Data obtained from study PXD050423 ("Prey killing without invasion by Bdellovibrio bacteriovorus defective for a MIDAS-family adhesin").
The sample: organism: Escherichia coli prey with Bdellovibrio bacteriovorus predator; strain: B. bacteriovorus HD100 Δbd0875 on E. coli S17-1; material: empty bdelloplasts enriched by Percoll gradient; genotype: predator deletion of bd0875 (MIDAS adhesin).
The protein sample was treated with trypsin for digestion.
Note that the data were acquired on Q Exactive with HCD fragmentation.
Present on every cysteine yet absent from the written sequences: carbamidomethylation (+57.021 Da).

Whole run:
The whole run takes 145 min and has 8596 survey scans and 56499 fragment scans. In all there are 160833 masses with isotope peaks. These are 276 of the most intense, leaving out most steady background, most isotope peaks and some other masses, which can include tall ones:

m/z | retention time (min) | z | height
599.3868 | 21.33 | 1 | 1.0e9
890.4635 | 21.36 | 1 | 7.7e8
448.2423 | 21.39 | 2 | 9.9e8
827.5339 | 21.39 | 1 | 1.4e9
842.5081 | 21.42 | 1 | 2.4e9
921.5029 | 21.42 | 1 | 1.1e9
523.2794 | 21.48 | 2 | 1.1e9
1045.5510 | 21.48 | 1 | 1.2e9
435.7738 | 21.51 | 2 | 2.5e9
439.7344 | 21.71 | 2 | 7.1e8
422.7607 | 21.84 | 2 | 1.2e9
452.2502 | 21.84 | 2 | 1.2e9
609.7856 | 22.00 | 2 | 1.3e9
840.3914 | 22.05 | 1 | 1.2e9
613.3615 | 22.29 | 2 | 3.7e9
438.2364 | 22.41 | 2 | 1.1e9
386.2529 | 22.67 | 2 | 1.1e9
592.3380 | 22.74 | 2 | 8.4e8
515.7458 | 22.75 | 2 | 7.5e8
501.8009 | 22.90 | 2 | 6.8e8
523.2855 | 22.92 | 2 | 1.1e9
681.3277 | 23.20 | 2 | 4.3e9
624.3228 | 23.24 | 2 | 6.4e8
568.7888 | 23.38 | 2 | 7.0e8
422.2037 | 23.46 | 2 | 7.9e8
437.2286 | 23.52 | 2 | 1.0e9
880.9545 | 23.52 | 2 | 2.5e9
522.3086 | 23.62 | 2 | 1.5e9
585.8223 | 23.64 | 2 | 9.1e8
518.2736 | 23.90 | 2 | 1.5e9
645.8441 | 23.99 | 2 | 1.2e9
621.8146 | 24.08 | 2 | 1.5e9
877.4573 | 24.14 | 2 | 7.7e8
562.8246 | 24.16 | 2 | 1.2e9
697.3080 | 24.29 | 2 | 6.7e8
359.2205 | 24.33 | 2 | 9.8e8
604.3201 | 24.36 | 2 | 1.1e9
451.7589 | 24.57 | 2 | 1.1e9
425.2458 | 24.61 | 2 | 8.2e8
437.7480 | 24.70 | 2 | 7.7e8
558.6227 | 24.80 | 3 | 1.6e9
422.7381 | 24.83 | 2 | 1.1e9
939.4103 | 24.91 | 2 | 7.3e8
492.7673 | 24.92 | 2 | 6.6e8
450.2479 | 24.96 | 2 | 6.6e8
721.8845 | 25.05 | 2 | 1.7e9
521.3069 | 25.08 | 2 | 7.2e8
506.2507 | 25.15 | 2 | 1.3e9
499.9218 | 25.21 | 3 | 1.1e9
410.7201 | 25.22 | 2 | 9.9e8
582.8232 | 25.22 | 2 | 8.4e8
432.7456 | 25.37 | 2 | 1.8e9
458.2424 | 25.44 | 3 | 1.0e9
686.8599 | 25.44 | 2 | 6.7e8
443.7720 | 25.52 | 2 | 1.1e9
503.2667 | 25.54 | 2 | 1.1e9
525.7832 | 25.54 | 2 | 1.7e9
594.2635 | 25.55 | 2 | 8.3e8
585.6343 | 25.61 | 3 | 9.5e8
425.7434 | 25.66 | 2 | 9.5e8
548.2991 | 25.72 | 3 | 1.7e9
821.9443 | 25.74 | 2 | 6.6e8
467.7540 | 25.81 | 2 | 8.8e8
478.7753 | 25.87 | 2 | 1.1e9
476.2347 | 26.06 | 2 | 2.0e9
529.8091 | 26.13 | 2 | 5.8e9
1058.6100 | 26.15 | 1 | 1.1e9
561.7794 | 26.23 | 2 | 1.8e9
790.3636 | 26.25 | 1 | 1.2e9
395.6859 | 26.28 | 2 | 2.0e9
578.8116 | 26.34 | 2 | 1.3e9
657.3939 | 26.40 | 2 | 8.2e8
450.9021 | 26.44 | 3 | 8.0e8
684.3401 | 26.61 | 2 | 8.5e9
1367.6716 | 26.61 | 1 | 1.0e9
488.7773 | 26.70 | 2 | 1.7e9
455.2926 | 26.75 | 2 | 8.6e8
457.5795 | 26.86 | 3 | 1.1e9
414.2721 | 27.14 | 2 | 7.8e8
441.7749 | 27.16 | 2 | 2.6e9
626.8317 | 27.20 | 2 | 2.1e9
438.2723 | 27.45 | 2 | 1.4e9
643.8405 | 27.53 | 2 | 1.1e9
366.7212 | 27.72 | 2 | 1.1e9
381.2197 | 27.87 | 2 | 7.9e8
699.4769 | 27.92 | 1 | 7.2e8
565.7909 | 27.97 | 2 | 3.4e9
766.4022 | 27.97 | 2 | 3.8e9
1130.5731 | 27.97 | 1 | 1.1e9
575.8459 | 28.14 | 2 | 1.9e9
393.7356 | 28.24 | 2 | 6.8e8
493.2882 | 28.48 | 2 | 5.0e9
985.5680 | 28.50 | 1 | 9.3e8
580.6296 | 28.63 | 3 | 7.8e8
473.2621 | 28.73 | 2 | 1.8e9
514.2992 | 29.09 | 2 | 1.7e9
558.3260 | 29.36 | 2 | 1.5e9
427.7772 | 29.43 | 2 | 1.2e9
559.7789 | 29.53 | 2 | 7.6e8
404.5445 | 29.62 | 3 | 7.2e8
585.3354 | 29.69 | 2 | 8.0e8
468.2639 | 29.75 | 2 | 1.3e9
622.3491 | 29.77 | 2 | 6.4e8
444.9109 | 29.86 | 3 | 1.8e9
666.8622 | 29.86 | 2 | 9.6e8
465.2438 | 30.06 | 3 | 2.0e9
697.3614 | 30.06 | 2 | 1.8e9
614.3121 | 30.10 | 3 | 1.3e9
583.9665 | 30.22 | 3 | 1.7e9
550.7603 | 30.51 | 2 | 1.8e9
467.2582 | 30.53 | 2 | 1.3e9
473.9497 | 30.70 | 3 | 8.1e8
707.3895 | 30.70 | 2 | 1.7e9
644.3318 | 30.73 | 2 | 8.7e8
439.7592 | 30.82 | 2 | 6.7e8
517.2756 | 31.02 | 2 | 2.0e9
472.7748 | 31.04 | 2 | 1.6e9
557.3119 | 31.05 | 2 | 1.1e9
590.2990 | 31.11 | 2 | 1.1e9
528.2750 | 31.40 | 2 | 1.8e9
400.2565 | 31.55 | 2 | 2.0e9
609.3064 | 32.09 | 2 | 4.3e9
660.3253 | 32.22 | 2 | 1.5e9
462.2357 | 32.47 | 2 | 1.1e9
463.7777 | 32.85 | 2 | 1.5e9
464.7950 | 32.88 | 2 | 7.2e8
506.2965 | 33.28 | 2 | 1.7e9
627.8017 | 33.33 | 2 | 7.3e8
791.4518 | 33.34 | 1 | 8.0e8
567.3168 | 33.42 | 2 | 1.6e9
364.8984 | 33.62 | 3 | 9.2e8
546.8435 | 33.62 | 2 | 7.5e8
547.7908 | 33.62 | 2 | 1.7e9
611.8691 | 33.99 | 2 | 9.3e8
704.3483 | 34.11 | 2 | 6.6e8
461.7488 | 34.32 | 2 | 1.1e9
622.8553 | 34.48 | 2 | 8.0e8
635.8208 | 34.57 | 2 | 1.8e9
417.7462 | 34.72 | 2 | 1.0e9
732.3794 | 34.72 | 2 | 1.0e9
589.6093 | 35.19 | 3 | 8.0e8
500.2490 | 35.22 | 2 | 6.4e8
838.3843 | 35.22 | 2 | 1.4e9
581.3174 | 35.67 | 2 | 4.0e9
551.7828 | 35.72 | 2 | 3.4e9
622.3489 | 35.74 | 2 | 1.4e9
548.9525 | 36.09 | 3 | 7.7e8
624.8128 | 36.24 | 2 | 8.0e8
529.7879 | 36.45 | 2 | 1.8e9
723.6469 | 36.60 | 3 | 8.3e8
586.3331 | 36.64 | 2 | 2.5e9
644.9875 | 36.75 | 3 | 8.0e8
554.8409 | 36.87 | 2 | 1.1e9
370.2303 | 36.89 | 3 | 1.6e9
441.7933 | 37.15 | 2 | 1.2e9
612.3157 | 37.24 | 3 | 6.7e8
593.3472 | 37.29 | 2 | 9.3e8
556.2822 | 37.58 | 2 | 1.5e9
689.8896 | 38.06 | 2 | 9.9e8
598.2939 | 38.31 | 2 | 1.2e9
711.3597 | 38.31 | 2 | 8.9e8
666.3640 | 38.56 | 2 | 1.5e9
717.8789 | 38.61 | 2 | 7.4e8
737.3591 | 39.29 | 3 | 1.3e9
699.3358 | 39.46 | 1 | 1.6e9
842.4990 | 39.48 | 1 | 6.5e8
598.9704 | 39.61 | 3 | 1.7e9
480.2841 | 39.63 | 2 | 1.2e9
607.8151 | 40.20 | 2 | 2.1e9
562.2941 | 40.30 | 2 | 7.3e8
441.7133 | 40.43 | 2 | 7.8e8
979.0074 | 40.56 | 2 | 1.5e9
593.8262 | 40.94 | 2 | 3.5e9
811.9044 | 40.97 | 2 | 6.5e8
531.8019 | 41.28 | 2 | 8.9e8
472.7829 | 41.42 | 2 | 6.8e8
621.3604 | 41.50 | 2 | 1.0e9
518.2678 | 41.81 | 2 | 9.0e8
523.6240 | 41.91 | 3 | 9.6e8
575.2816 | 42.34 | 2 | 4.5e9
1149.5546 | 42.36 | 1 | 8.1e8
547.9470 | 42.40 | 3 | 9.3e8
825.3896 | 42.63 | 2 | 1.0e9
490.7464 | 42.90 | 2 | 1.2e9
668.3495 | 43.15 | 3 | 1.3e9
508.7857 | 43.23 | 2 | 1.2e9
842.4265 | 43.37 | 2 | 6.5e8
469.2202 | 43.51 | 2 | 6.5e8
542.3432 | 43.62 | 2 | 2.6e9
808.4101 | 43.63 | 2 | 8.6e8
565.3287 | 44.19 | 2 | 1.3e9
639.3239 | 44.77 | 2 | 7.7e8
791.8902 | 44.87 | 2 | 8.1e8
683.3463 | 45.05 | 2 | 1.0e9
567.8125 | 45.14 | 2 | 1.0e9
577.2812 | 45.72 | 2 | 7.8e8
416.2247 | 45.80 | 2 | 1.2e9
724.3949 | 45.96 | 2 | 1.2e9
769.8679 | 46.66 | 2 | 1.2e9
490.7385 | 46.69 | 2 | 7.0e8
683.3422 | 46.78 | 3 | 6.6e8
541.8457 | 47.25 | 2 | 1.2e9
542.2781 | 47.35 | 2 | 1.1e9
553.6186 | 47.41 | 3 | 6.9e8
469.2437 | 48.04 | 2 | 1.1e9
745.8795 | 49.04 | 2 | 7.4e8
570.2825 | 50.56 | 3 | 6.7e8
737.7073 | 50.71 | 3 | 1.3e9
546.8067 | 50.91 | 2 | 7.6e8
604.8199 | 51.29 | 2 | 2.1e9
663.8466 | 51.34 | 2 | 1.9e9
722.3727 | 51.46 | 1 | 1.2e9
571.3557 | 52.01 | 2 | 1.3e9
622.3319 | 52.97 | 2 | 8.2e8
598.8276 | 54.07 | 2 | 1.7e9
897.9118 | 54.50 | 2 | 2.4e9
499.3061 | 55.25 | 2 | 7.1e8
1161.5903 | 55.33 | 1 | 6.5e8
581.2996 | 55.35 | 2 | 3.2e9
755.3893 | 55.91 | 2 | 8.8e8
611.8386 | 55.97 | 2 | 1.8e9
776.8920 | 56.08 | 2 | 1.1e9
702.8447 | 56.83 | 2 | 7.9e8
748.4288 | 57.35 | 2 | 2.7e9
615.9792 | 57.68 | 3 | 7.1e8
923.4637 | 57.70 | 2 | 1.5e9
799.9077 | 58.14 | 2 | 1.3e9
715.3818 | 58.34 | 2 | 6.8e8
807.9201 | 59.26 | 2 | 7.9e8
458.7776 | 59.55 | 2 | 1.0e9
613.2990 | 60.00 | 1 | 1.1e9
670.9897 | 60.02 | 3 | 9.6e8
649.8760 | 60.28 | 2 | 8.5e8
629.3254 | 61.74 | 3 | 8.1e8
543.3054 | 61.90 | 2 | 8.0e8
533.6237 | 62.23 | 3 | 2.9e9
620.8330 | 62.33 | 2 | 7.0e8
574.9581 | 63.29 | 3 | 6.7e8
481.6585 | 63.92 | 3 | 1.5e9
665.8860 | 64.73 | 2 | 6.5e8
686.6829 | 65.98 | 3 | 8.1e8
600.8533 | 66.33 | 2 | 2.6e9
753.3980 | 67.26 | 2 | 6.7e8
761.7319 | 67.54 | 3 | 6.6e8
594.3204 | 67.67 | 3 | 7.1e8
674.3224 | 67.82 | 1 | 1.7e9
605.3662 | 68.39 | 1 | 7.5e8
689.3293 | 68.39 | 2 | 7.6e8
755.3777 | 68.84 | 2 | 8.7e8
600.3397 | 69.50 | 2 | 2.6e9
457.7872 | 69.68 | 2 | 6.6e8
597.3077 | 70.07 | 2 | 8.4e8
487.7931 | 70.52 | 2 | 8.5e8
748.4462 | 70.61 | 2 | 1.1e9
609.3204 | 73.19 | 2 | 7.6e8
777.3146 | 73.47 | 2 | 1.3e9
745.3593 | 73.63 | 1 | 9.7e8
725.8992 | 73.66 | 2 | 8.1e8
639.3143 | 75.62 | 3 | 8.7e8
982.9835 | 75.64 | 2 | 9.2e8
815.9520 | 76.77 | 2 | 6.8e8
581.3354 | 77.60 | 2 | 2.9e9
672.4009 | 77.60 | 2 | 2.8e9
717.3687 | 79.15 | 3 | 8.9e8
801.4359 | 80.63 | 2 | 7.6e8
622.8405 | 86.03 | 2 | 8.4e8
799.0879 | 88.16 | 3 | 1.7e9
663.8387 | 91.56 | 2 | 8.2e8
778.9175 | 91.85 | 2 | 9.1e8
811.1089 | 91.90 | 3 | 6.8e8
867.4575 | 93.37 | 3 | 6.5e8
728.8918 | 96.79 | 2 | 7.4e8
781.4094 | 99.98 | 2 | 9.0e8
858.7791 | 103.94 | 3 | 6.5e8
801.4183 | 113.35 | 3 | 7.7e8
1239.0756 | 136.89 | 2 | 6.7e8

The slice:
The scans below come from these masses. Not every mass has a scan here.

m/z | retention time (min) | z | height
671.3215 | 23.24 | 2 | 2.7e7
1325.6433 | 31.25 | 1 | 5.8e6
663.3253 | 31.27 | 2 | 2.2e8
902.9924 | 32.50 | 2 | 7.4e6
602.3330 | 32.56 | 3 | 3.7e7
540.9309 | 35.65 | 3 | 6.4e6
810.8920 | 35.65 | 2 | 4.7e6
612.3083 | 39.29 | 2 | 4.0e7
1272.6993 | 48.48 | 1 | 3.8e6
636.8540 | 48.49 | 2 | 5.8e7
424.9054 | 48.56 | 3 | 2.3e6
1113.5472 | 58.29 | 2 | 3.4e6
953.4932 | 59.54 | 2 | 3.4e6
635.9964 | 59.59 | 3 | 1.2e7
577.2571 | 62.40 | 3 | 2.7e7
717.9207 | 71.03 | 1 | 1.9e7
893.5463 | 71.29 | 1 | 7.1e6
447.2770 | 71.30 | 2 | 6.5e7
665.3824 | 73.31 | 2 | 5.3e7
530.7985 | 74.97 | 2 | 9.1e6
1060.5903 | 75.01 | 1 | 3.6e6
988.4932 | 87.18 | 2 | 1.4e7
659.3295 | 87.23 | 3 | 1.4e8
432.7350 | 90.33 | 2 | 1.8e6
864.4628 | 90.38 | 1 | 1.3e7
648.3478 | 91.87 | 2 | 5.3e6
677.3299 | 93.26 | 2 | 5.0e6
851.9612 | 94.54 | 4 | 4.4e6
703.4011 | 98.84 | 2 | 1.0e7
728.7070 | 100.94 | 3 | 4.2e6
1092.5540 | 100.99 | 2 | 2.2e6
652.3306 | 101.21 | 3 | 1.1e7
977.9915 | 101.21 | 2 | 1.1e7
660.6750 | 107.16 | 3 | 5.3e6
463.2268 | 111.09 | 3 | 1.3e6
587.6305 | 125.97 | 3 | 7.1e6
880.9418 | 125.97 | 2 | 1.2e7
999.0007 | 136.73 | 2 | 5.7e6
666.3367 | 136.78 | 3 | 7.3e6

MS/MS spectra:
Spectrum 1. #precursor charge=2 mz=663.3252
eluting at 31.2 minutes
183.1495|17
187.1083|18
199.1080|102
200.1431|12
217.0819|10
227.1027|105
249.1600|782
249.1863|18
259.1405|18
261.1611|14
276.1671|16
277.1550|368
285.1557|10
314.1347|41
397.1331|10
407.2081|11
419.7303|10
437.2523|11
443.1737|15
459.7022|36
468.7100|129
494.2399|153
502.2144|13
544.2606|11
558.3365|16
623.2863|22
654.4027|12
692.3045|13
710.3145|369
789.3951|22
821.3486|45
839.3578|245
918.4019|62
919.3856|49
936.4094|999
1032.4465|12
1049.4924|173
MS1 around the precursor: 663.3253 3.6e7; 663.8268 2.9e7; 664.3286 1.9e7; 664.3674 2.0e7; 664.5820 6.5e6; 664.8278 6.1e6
Possible identities:
  LYLPESESMTR (prob. 99%)
Peak labels:
276.1671: y2
407.2081: y3
494.2399: y4
623.2863: y5
710.3145: y6
839.3578: y7
936.4094: y8
468.7100: y8(2+)
1049.4924: y9
277.1550: b2
692.3045: y6-H2O
821.3486: y7-H2O
918.4019: y8-H2O
919.3856: y8-NH3
459.7022: y8-H2O(2+)
249.1600: a2
199.1080: int PE-CO
217.0819: int ES
227.1027: int PE
314.1347: int PES

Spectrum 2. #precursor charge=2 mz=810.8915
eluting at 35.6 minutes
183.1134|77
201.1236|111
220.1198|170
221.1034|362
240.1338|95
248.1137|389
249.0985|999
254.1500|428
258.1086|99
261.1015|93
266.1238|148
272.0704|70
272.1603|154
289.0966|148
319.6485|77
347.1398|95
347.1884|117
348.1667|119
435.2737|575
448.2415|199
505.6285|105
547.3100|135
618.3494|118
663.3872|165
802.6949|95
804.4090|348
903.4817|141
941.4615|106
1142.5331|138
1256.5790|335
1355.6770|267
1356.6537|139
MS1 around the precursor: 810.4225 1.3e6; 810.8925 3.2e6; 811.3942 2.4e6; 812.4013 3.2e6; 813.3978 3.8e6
Possible identities:
  QHVNSNYDIDLFR (prob. 99%)
Peak labels:
435.2737: y3
663.3872: y5
941.4615: y7
1142.5331: y9
1256.5790: y10
1355.6770: y11
266.1238: b2
248.1137: b2-H2O
249.0985: b2-NH3
347.1884: b3-H2O
348.1667: b3-NH3

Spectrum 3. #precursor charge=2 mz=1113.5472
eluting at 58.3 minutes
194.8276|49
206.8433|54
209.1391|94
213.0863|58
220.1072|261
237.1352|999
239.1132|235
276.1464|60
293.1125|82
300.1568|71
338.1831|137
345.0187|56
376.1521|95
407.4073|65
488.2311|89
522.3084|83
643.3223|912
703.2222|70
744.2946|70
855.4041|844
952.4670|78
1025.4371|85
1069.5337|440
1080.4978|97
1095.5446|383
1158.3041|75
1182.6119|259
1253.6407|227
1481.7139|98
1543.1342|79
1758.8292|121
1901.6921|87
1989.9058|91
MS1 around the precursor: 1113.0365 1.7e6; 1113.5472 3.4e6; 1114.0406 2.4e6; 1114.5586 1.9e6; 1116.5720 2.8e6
Possible identities:
  VHTEYNNNALTLPDYFTGR isolated at M+1 (prob. 85%)
Peak labels:
643.3223: y5
855.4041: y7
1069.5337: y9
1182.6119: y10
1253.6407: y11
1481.7139: y13
1758.8292: y15
237.1352: b2
338.1831: b3
1025.4371: b9-H2O
209.1391: a2
213.0863: int PD
239.1132: int HT
293.1125: int EY
376.1521: int PDY

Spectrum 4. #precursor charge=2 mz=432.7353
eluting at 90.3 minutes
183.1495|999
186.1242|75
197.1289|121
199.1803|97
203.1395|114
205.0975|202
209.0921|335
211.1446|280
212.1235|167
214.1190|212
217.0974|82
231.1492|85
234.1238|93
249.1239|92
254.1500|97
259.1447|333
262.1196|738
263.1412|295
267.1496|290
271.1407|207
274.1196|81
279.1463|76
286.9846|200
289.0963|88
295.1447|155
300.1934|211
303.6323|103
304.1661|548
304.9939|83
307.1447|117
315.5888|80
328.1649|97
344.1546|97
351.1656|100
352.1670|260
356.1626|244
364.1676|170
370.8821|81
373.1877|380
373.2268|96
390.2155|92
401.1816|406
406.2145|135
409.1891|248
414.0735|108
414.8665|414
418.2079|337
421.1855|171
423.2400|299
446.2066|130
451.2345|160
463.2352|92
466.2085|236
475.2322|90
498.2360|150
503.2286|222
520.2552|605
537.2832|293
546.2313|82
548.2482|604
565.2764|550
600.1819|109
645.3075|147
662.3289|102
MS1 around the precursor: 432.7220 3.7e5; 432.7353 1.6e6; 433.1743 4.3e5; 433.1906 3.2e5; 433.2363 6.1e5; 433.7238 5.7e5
Possible identities:
  VGFFNPIA (prob. 90%)
Peak labels:
203.1395: y2
300.1934: y3
304.1661: b3
451.2345: b4
565.2764: b5
662.3289: b6
548.2482: b5-NH3
645.3075: b6-NH3
423.2400: a4
537.2832: a5

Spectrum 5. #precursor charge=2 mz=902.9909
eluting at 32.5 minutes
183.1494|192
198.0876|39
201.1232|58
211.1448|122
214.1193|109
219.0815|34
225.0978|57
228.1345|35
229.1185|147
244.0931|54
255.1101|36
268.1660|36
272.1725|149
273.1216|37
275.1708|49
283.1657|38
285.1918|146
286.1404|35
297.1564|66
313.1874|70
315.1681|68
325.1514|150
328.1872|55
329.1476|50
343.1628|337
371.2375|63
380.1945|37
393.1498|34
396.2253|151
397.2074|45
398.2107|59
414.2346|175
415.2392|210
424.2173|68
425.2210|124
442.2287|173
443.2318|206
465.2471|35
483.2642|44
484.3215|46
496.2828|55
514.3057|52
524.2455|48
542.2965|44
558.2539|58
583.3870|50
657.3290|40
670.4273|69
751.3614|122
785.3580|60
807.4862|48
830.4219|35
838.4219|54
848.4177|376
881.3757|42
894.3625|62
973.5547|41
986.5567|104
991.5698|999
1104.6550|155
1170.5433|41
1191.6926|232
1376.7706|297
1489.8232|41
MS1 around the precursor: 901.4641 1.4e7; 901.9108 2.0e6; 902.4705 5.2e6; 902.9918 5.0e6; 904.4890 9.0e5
Possible identities:
  SMPIGQSLPSHSVIVPR (prob. 99%)
Peak labels:
272.1725: y2
371.2375: y3
484.3215: y4
583.3870: y5
670.4273: y6
807.4862: y7
991.5698: y9
496.2828: y9(2+)
1104.6550: y10
1191.6926: y11
1376.7706: y13
1489.8232: y14
219.0815: b2
973.5547: y9-H2O
255.1101: int GQS-H2O
268.1660: int PIG
273.1216: int GQS
396.2253: int PIGQ

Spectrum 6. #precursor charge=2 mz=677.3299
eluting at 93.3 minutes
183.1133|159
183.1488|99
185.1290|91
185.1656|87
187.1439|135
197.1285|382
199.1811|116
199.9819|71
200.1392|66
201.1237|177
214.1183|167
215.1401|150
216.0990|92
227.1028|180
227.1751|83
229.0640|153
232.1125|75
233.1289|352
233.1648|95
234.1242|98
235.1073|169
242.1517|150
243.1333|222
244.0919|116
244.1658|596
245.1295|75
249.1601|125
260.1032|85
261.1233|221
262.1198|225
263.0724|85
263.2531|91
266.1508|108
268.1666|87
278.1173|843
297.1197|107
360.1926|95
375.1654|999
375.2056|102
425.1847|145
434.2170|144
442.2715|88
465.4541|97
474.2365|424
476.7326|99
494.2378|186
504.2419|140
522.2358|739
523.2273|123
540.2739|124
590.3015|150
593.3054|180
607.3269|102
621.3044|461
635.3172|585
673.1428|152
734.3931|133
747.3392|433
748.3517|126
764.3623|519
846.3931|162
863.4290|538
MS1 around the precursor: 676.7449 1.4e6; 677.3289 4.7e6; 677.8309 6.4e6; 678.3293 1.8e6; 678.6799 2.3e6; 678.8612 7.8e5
Possible identities:
  VPYNFLEVNMQ (prob. 99%)
Peak labels:
278.1173: y2
197.1285: b2
360.1926: b3
474.2365: b4
621.3044: b5
734.3931: b6
863.4290: b7
593.3054: a5
375.1654: int PYN
375.2056: int NFL
425.1847: int YNF
522.2358: int PYNF
635.3172: int PYNFL
764.3623: int PYNFLE

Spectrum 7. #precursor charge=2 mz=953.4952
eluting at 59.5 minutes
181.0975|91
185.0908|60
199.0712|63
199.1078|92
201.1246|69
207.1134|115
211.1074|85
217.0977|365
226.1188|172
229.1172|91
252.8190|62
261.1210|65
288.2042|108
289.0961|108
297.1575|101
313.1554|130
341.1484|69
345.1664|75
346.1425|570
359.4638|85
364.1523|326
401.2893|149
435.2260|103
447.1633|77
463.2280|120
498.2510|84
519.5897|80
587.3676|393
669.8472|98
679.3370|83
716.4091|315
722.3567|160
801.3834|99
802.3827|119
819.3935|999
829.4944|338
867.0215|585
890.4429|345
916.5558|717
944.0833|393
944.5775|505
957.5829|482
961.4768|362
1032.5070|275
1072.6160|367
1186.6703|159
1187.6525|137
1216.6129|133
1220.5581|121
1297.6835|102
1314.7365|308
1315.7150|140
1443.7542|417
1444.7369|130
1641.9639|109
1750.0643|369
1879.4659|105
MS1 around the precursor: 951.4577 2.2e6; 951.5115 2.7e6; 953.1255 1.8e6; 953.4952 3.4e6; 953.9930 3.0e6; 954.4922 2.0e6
Possible identities:
  FSEVEQNDKLEWLIR (prob. 90%)
Peak labels:
288.2042: y2
401.2893: y3
587.3676: y4
716.4091: y5
829.4944: y6
957.5829: y7
1072.6160: y8
1186.6703: y9
1314.7365: y10
1443.7542: y11
364.1523: b3
1297.6835: y10-NH3
217.0977: b2-H2O
346.1425: b3-H2O
801.3834: b13-NH3(2+)
207.1134: a2

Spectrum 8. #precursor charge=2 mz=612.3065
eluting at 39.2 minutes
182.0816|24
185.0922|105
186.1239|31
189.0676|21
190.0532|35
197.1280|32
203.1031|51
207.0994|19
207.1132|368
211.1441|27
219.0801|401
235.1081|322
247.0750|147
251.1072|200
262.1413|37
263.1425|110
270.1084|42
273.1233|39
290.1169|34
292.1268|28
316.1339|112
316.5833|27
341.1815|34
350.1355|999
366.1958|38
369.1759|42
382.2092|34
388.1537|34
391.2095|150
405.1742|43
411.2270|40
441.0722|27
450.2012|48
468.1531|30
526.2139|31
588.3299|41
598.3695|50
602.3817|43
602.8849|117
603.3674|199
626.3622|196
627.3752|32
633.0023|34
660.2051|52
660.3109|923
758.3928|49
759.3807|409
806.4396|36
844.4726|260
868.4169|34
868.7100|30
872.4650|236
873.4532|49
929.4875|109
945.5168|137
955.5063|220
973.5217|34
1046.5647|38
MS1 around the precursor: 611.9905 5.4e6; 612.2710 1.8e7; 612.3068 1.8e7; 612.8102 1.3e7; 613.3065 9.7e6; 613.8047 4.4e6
Possible identities:
  AYRPGDVLTTM (prob. 99%)
Peak labels:
251.1072: y2
235.1081: b2
391.2095: b3
660.3109: b6
759.3807: b7
872.4650: b8
973.5217: b9
955.5063: b9-H2O
207.1132: a2
844.4726: a8
945.5168: a9
185.0922: int TT-H2O
203.1031: int TT
270.1084: int PGD
369.1759: int PGDV

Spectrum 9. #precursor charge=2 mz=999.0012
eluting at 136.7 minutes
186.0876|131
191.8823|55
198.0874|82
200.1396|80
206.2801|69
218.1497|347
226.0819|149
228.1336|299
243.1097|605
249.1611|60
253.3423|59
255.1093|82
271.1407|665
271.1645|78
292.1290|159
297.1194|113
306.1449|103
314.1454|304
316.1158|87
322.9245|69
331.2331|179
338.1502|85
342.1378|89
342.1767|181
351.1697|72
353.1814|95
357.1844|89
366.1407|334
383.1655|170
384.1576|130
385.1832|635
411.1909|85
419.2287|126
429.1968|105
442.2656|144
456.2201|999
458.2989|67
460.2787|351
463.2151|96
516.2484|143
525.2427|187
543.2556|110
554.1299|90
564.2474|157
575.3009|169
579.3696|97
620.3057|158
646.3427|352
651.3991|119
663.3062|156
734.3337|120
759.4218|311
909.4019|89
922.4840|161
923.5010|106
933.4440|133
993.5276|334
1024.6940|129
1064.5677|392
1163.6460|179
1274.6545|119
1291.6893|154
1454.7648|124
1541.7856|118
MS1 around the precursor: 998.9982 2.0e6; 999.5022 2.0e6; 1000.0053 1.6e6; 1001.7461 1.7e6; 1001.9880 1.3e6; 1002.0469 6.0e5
Possible identities:
  [Carbamyl]-VQNASYQVAAYLADEIAK (prob. 90%)
Peak labels:
218.1497: y2
331.2331: y3
460.2787: y4
575.3009: y5
646.3427: y6
759.4218: y7
922.4840: y8
993.5276: y9
1064.5677: y10
1163.6460: y11
1291.6893: y12
1454.7648: y13
1541.7856: y14
271.1407: b2
385.1832: b3
456.2201: b4
543.2556: b5
933.4440: b8
200.1396: y2-H2O
442.2656: y4-H2O
1274.6545: y12-NH3
525.2427: b5-H2O
357.1844: a3
186.0876: int NA
228.1336: int QV
243.1097: int QN
292.1290: int YQ
306.1449: int AAY
314.1454: int QNA
316.1158: int ADE
419.2287: int AAYL
429.1968: int LADE

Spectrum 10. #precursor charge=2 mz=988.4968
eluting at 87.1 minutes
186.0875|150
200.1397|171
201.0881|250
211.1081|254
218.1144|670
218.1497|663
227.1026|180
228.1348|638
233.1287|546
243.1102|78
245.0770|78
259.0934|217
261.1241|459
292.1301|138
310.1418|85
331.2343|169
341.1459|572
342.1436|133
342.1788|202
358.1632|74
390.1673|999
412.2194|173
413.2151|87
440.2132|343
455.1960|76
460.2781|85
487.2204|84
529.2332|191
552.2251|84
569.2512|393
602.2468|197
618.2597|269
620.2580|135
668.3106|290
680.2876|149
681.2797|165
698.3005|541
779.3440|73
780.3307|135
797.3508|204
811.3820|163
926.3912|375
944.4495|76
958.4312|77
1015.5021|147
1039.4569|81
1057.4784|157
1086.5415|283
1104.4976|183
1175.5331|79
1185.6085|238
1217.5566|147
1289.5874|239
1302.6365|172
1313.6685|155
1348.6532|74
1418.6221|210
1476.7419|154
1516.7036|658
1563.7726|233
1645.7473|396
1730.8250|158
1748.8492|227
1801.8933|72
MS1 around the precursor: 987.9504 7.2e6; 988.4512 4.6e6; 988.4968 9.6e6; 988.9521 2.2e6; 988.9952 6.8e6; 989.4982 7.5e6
Against scan 9, this peptide measures about 21.01 Da lighter. Recurring here: that scan's y2, y3 and y4.
Possible identities:
  VQNASYQVAAYLADEIAK, carrying a sodium ion in place of a proton (+21.982 Da) at an undetermined site (prob. 90%)
Peak labels:
218.1497: y2
331.2343: y3
460.2781: y4
1015.5021: y9
1086.5415: y10
1185.6085: y11
1313.6685: y12
1476.7419: y13
1563.7726: y14
1748.8492: y16
228.1348: b2
342.1788: b3
413.2151: b4
1516.7036: b14
1645.7473: b15
1730.8250: y16-H2O
211.1081: b2-NH3
944.4495: b9-NH3
200.1397: a2

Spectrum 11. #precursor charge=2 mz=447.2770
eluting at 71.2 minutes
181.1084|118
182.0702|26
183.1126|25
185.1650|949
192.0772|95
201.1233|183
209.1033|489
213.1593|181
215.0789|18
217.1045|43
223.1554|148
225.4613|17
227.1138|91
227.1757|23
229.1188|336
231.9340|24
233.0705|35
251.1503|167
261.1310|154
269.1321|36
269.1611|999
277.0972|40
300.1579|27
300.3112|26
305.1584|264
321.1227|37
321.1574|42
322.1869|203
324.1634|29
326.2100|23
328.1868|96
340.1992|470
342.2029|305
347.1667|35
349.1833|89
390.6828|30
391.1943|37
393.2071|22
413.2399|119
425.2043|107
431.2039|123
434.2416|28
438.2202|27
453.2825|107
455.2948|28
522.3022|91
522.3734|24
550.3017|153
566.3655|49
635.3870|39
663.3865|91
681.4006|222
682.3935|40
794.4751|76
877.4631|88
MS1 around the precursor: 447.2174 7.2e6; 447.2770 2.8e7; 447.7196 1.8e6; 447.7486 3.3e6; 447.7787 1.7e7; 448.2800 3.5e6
Possible identities:
  VLDLIAHI (prob. 99%)
Peak labels:
269.1611: y2
340.1992: y3
453.2825: y4
566.3655: y5
681.4006: y6
794.4751: y7
213.1593: b2
328.1868: b3
251.1503: y2-H2O
322.1869: y3-H2O
663.3865: y6-H2O
185.1650: a2
181.1084: int AH-CO
201.1233: int LD-CO
209.1033: int AH
227.1757: int LI
229.1188: int LD
342.2029: int LDL
413.2399: int DLIA

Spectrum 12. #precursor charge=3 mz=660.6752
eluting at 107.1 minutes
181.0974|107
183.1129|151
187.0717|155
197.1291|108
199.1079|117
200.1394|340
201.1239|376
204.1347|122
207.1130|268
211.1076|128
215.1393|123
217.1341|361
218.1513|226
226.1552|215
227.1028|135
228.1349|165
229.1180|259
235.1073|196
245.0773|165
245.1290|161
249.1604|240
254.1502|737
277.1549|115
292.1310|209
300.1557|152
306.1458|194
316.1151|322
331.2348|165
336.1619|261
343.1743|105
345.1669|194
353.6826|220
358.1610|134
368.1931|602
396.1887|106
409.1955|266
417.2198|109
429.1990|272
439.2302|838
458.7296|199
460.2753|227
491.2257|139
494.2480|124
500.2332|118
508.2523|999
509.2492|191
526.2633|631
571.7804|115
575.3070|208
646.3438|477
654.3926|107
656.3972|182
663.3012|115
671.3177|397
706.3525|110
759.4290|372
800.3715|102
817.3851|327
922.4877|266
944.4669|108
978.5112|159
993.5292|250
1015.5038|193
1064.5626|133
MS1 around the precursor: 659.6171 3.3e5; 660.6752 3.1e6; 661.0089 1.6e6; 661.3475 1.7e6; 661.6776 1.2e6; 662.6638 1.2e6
Relative to scan 10, this peptide measures about 4.02 Da heavier. Shared peaks include scan 10's y2, y3 and y4.
Possible identities:
  [Delta:H(2)C(2)]-VQNASYQVAAYLADEIAK (prob. 90%)
Peak labels:
218.1513: y2
331.2348: y3
460.2753: y4
575.3070: y5
646.3438: y6
759.4290: y7
922.4877: y8
993.5292: y9
1064.5626: y10
254.1502: b2
368.1931: b3
439.2302: b4
526.2633: b5
817.3851: b7
200.1394: y2-H2O
201.1239: y2-NH3
508.2523: b5-H2O
671.3177: b6-H2O
226.1552: a2
187.0717: int AD
207.1130: int AY-CO
228.1349: int QV
235.1073: int AY
245.0773: int DE
249.1604: int YL-CO
277.1549: int YL
292.1310: int YQ
300.1557: int LAD
306.1458: int AAY
316.1151: int ADE
358.1610: int DEI
429.1990: int LADE

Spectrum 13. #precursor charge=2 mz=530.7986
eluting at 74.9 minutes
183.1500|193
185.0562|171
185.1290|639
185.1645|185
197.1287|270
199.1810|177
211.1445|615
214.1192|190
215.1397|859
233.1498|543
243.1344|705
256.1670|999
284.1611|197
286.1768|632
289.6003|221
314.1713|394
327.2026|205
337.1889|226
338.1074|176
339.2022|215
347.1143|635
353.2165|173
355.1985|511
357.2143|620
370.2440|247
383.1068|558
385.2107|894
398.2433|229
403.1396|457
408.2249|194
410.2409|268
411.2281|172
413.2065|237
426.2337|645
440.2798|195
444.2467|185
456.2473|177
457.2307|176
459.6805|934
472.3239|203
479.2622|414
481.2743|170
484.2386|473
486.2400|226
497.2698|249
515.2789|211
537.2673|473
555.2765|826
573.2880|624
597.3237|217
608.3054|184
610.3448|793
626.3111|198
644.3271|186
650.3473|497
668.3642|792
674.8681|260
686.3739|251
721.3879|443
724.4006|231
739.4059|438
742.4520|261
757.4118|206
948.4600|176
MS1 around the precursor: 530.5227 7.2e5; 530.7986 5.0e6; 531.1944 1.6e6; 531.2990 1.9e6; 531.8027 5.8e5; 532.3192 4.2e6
Possible identities:
  AALESTLAAIT (prob. 99%)
Peak labels:
233.1498: y2
256.1670: b3
385.2107: b4
573.2880: b6
686.3739: b7
757.4118: b8
215.1397: y2-H2O
286.1768: y3-H2O
357.2143: y4-H2O
555.2765: b6-H2O
668.3642: b7-H2O
739.4059: b8-H2O
314.1713: int ALE

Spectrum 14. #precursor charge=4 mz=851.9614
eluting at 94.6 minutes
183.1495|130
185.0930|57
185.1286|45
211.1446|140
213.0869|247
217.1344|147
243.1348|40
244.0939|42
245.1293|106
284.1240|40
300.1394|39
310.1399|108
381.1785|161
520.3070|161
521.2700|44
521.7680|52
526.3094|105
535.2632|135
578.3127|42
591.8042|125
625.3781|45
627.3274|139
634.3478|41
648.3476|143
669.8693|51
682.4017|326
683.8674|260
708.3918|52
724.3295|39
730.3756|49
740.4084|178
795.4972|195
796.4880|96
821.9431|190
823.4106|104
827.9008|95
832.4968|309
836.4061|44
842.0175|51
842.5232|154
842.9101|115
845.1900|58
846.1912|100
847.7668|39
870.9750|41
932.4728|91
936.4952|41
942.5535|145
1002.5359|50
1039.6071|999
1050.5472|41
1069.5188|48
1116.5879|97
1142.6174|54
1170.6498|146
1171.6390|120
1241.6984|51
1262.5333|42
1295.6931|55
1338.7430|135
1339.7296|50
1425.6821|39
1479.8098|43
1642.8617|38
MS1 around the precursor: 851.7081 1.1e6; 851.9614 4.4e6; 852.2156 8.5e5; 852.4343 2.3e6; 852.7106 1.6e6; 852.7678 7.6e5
Possible identities:
  LAPEHNQIVNHLIYPIPDPAMPFLGVHLTR isolated at M+2 (prob. 99%)
Peak labels:
526.3094: y4
625.3781: y5
682.4017: y6
795.4972: y7
942.5535: y8
1039.6071: y9
520.3070: y9(2+)
1170.6498: y10
1241.6984: y11
1338.7430: y12
669.8693: y12(2+)
185.1286: b2
1002.5359: b9
1116.5879: b10
627.3274: b11(2+)
683.8674: b12(2+)
1479.8098: b13
740.4084: b13(2+)
1642.8617: b14
821.9431: b14(2+)
183.1495: int PI-CO
185.0930: int PD-CO
211.1446: int PI
213.0869: int PD
217.1344: int PF-CO
245.1293: int PF
284.1240: int DPA
300.1394: int PAM
310.1399: int PDP
381.1785: int PDPA

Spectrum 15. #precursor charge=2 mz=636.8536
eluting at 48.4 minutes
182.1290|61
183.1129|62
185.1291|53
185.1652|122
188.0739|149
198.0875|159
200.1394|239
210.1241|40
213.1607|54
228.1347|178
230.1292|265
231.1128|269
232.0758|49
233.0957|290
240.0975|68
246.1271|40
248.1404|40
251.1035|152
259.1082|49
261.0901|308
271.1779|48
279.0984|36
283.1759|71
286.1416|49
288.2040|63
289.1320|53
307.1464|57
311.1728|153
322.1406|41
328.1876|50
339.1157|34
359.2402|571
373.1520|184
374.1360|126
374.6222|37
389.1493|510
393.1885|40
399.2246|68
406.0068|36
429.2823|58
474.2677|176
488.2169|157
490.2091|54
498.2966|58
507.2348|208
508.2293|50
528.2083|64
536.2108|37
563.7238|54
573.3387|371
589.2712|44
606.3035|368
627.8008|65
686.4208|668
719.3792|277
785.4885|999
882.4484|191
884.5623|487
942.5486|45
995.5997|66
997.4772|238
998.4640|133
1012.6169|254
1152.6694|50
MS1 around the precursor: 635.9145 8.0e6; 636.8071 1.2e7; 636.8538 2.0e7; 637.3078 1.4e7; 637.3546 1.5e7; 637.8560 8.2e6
Possible identities:
  MEQVVIVDAIR (prob. 99%)
Peak labels:
288.2040: y2
359.2402: y3
474.2677: y4
573.3387: y5
686.4208: y6
785.4885: y7
884.5623: y8
1012.6169: y9
261.0901: b2
389.1493: b3
488.2169: b4
271.1779: y2-NH3
498.2966: y9-NH3(2+)
233.0957: a2
185.1291: int AI
185.1652: int VI-CO
200.1394: int QV-CO
213.1607: int VI
228.1347: int QV
286.1416: int VDA
328.1876: int IVD
399.2246: int IVDA

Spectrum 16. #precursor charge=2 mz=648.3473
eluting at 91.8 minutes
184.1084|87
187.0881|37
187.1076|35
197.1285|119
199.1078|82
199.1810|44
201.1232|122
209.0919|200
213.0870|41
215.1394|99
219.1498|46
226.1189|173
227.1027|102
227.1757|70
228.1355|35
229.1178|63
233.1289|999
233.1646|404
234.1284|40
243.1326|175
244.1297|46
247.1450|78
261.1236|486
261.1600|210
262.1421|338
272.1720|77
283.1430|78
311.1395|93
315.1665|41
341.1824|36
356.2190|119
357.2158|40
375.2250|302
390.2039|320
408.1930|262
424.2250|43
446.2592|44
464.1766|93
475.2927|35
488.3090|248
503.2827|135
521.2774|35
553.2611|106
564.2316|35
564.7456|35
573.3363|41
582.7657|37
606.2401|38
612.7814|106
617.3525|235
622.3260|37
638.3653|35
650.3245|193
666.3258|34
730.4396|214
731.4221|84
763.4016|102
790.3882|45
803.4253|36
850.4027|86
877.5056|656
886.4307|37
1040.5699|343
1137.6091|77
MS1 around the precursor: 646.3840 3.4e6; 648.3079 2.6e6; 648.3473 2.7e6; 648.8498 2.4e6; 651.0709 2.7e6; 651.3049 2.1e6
Possible identities:
  SAPYFLEILDK (prob. 99%)
Peak labels:
262.1421: y2
375.2250: y3
488.3090: y4
617.3525: y5
730.4396: y6
877.5056: y7
1040.5699: y8
244.1297: y2-H2O
357.2158: y3-H2O
228.1355: a3
356.2190: int LEI
390.2039: int FLE
408.1930: int PYF
424.2250: int YFL
521.2774: int PYFL
650.3245: int PYFLE
763.4016: int PYFLEI

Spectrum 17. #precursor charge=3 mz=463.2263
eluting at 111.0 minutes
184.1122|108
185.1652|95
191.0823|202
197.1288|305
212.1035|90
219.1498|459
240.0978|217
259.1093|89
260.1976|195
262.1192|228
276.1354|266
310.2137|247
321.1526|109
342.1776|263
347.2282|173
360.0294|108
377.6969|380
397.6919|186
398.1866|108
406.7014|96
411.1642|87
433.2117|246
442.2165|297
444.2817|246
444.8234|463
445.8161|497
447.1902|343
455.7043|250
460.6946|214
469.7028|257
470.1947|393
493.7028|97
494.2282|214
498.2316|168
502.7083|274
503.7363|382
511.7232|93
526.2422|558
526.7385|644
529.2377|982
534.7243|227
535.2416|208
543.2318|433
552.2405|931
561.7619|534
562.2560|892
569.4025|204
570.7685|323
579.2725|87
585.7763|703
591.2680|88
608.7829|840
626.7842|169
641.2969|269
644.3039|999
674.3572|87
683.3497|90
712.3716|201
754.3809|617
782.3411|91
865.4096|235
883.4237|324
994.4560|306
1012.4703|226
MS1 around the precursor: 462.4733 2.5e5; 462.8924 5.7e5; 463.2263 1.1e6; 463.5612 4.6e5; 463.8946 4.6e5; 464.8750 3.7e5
Possible identities: unidentified

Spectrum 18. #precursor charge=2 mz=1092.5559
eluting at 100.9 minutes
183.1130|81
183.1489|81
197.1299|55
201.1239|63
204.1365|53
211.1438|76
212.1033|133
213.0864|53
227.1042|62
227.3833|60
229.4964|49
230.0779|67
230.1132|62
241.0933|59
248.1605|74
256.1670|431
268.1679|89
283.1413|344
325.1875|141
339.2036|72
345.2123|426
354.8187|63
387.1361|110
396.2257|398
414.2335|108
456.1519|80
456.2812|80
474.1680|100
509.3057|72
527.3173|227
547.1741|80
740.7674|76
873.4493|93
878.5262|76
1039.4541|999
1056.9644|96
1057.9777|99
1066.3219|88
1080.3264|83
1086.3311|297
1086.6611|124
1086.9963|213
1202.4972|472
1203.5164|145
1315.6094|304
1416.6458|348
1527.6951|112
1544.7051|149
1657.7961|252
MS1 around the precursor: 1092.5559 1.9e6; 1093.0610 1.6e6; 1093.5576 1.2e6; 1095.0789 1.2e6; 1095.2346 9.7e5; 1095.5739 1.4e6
Possible identities:
  AALISALQTLYPECSIYDR (prob. 90%)
Peak labels:
1039.4541: y8
1202.4972: y9
1315.6094: y10
1416.6458: y11
1544.7051: y12
1657.7961: y13
256.1670: b3
456.2812: b5
527.3173: b6
1527.6951: y12-NH3
509.3057: b6-H2O
183.1130: int IS-H2O
201.1239: int IS
212.1033: int QT-H2O
227.1042: int PE
230.1132: int QT
387.1361: int PEC
414.2335: int ALQT
474.1680: int PECS

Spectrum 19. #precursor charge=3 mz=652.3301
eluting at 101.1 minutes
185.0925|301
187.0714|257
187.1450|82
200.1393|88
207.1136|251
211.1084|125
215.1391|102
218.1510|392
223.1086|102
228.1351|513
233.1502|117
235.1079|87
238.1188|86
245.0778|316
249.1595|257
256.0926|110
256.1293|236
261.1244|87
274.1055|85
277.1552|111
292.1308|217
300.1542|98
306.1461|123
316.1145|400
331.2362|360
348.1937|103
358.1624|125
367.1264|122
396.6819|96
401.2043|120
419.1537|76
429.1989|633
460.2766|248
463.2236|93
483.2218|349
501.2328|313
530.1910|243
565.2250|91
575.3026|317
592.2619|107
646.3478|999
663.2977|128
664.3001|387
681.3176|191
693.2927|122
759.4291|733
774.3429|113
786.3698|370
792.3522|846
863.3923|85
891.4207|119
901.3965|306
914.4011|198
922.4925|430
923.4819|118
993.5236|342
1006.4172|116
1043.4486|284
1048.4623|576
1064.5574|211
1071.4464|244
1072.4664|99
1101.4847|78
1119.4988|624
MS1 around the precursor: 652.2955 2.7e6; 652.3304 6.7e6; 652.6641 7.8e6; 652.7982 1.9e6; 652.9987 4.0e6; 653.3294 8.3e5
Against scan 10, the neutral mass is about 21.01 Da lighter. The peaks in common include that scan's b2, y2, y3 and y4.
Possible identities:
  VQN[Deamidated]ASYQVAAYLADEIAK (prob. 95%)
Peak labels:
218.1510: y2
331.2362: y3
460.2766: y4
575.3026: y5
646.3478: y6
759.4291: y7
922.4925: y8
993.5236: y9
1064.5574: y10
228.1351: b2
501.2328: b5
664.3001: b6
792.3522: b7
891.4207: b8
211.1084: b2-NH3
483.2218: b5-H2O
774.3429: b7-H2O
200.1393: a2
187.0714: int N[Deamidated]A
207.1136: int AY-CO
235.1079: int AY
245.0778: int DE
249.1595: int YL-CO
256.0926: int N[Deamidated]AS-H2O
274.1055: int N[Deamidated]AS
277.1552: int YL
292.1308: int YQ
300.1542: int LAD
306.1461: int AAY
316.1145: int ADE
348.1937: int AYL
358.1624: int DEI
429.1989: int LADE
463.2236: int YLAD

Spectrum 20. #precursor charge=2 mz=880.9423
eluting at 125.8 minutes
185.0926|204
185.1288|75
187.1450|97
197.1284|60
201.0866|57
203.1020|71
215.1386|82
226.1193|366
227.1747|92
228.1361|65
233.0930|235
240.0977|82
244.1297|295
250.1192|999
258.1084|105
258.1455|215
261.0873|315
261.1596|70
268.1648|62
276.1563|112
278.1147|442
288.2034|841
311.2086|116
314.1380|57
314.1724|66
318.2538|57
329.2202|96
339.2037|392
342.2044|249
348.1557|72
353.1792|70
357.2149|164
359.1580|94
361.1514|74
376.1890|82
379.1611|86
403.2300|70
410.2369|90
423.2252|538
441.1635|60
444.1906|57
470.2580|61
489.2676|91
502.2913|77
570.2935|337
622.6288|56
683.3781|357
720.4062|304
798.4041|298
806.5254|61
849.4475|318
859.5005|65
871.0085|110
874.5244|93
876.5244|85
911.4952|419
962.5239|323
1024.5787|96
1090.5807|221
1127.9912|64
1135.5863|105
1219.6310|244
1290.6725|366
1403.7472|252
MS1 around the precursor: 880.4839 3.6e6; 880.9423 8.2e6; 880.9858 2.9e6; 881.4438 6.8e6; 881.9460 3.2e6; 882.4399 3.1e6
Possible identities:
  NYTTEQILDLFFEK (prob. 99%)
Peak labels:
276.1563: y2
423.2252: y3
570.2935: y4
683.3781: y5
798.4041: y6
911.4952: y7
1024.5787: y8
278.1147: b2
379.1611: b3
258.1455: y2-H2O
261.0873: b2-NH3
361.1514: b3-H2O
250.1192: a2
342.2044: int ILD
359.1580: int TEQ
376.1890: int DLF

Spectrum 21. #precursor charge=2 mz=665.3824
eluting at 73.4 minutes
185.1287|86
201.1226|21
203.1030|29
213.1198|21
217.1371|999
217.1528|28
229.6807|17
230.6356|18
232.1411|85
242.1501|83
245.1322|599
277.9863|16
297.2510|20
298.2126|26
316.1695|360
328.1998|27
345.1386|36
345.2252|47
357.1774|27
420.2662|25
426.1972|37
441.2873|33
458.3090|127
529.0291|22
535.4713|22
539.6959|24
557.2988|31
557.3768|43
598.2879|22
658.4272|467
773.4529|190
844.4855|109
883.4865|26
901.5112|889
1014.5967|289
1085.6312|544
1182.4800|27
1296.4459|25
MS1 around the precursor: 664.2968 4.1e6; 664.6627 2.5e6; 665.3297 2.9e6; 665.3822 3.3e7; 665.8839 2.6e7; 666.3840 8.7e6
Possible identities:
  MIALGADTVLLGR (prob. 99%)
Peak labels:
232.1411: y2
345.2252: y3
458.3090: y4
557.3768: y5
658.4272: y6
773.4529: y7
844.4855: y8
901.5112: y9
1014.5967: y10
1085.6312: y11
245.1322: b2
316.1695: b3
328.1998: y3-NH3
441.2873: y4-NH3
217.1371: a2
185.1287: int IA
201.1226: int TV
242.1501: int ALG
298.2126: int IAL
345.1386: int GADT
357.1774: int LGAD

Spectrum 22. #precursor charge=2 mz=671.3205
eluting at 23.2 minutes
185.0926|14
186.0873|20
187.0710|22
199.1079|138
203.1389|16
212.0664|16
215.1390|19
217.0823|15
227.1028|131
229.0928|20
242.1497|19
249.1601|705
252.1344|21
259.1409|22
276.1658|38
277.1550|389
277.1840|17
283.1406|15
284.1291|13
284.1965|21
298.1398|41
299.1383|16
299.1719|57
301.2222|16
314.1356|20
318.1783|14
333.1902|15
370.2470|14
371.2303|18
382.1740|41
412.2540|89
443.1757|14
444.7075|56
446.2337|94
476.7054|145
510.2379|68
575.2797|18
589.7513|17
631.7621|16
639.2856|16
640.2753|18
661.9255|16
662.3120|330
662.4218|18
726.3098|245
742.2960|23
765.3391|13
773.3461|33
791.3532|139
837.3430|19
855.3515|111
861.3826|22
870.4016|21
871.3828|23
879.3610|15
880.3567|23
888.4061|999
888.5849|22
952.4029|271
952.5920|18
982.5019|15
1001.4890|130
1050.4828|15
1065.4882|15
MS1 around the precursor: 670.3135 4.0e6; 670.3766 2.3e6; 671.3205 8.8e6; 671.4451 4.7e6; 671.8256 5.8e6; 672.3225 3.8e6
Against scan 1, the neutral mass is about 15.99 Da heavier. Shared peaks include scan 1's b2 and y2. Shifted by that mass, divided by the ion's charge: scan 1's y4 to 510.2379, y6 to 726.3098, y7 to 855.3515, y8 to 952.4029, y8(2+) to 476.7054.
Possible identities:
  LYLPESESM[Oxidation]TR (prob. 99%)
Peak labels:
276.1658: y2
510.2379: y4
726.3098: y6
855.3515: y7
952.4029: y8
476.7054: y8(2+)
1065.4882: y9
277.1550: b2
446.2337: y4-CH4SO
575.2797: y5-CH4SO
791.3532: y7-CH4SO
837.3430: y7-H2O
888.4061: y8-CH4SO
444.7075: y8-CH4SO(2+)
1001.4890: y9-CH4SO
259.1409: b2-H2O
249.1601: a2
662.3120: p-H2O(2+)
199.1079: int PE-CO
217.0823: int ES
227.1028: int PE
314.1356: int PES
443.1757: int PESE

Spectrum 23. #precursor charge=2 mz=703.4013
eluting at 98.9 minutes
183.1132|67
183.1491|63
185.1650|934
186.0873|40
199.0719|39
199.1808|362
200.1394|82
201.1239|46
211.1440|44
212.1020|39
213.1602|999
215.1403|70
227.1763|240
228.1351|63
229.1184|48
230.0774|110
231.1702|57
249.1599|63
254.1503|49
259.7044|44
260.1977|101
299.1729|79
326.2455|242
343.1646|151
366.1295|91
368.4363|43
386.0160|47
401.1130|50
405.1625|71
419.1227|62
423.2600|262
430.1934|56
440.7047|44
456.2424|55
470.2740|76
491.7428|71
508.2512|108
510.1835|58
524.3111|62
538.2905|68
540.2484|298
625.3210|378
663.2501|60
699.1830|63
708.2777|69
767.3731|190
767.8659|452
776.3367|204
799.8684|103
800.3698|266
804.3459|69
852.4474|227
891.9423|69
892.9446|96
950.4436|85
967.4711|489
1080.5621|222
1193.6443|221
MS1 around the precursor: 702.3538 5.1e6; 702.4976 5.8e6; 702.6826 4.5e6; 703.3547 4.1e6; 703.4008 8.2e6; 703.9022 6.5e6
Possible identities:
  VLLLDNLSDYIK (prob. 99%)
Peak labels:
260.1977: y2
423.2600: y3
538.2905: y4
625.3210: y5
852.4474: y7
967.4711: y8
1080.5621: y9
1193.6443: y10
213.1602: b2
326.2455: b3
950.4436: y8-NH3
185.1650: a2
183.1132: int LS-H2O
199.1808: int LL-CO
200.1394: int NL-CO
201.1239: int LS
227.1763: int LL
228.1351: int NL
229.1184: int LD
230.0774: int DN
343.1646: int LDN
366.1295: int SDY
430.1934: int DNLS

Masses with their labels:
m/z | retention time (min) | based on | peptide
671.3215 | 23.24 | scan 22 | LYLPESESM[Oxidation]TR
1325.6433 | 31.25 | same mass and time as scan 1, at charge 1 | LYLPESESMTR
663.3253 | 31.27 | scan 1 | LYLPESESMTR
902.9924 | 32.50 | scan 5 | SMPIGQSLPSHSVIVPR
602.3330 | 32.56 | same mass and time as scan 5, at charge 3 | SMPIGQSLPSHSVIVPR
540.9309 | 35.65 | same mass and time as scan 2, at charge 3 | QHVNSNYDIDLFR
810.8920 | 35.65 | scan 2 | QHVNSNYDIDLFR
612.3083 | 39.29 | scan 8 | AYRPGDVLTTM
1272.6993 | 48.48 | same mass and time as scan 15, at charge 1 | MEQVVIVDAIR
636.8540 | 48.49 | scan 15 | MEQVVIVDAIR
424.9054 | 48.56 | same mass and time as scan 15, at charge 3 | MEQVVIVDAIR
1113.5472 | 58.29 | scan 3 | VHTEYNNNALTLPDYFTGR isolated at M+1
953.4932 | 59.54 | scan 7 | FSEVEQNDKLEWLIR
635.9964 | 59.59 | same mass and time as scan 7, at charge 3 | FSEVEQNDKLEWLIR
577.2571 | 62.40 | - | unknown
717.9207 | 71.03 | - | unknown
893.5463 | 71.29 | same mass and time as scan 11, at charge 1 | VLDLIAHI
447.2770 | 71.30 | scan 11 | VLDLIAHI
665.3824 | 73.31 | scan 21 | MIALGADTVLLGR
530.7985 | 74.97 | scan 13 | AALESTLAAIT
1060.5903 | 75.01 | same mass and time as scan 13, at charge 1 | AALESTLAAIT
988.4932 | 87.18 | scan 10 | VQNASYQVAAYLADEIAK + a sodium ion in place of a proton (+21.982 Da) (site open)
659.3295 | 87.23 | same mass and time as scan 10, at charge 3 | VQNASYQVAAYLADEIAK, carrying a sodium ion in place of a proton (+21.982 Da) at an undetermined site
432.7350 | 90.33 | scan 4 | VGFFNPIA
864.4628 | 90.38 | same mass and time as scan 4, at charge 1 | VGFFNPIA
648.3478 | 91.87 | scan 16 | SAPYFLEILDK
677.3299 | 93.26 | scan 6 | VPYNFLEVNMQ
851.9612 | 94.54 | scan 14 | LAPEHNQIVNHLIYPIPDPAMPFLGVHLTR isolated at M+2
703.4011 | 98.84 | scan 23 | VLLLDNLSDYIK
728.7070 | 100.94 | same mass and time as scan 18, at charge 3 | AALISALQTLYPECSIYDR
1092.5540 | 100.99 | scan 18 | AALISALQTLYPECSIYDR
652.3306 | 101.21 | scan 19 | VQN[Deamidated]ASYQVAAYLADEIAK
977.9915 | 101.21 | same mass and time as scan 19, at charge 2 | VQN[Deamidated]ASYQVAAYLADEIAK
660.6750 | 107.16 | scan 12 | [Delta:H(2)C(2)]-VQNASYQVAAYLADEIAK
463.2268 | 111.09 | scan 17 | unknown
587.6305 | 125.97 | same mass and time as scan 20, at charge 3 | NYTTEQILDLFFEK
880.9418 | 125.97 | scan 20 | NYTTEQILDLFFEK
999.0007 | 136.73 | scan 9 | [Carbamyl]-VQNASYQVAAYLADEIAK
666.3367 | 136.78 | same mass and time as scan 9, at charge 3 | [Carbamyl]-VQNASYQVAAYLADEIAK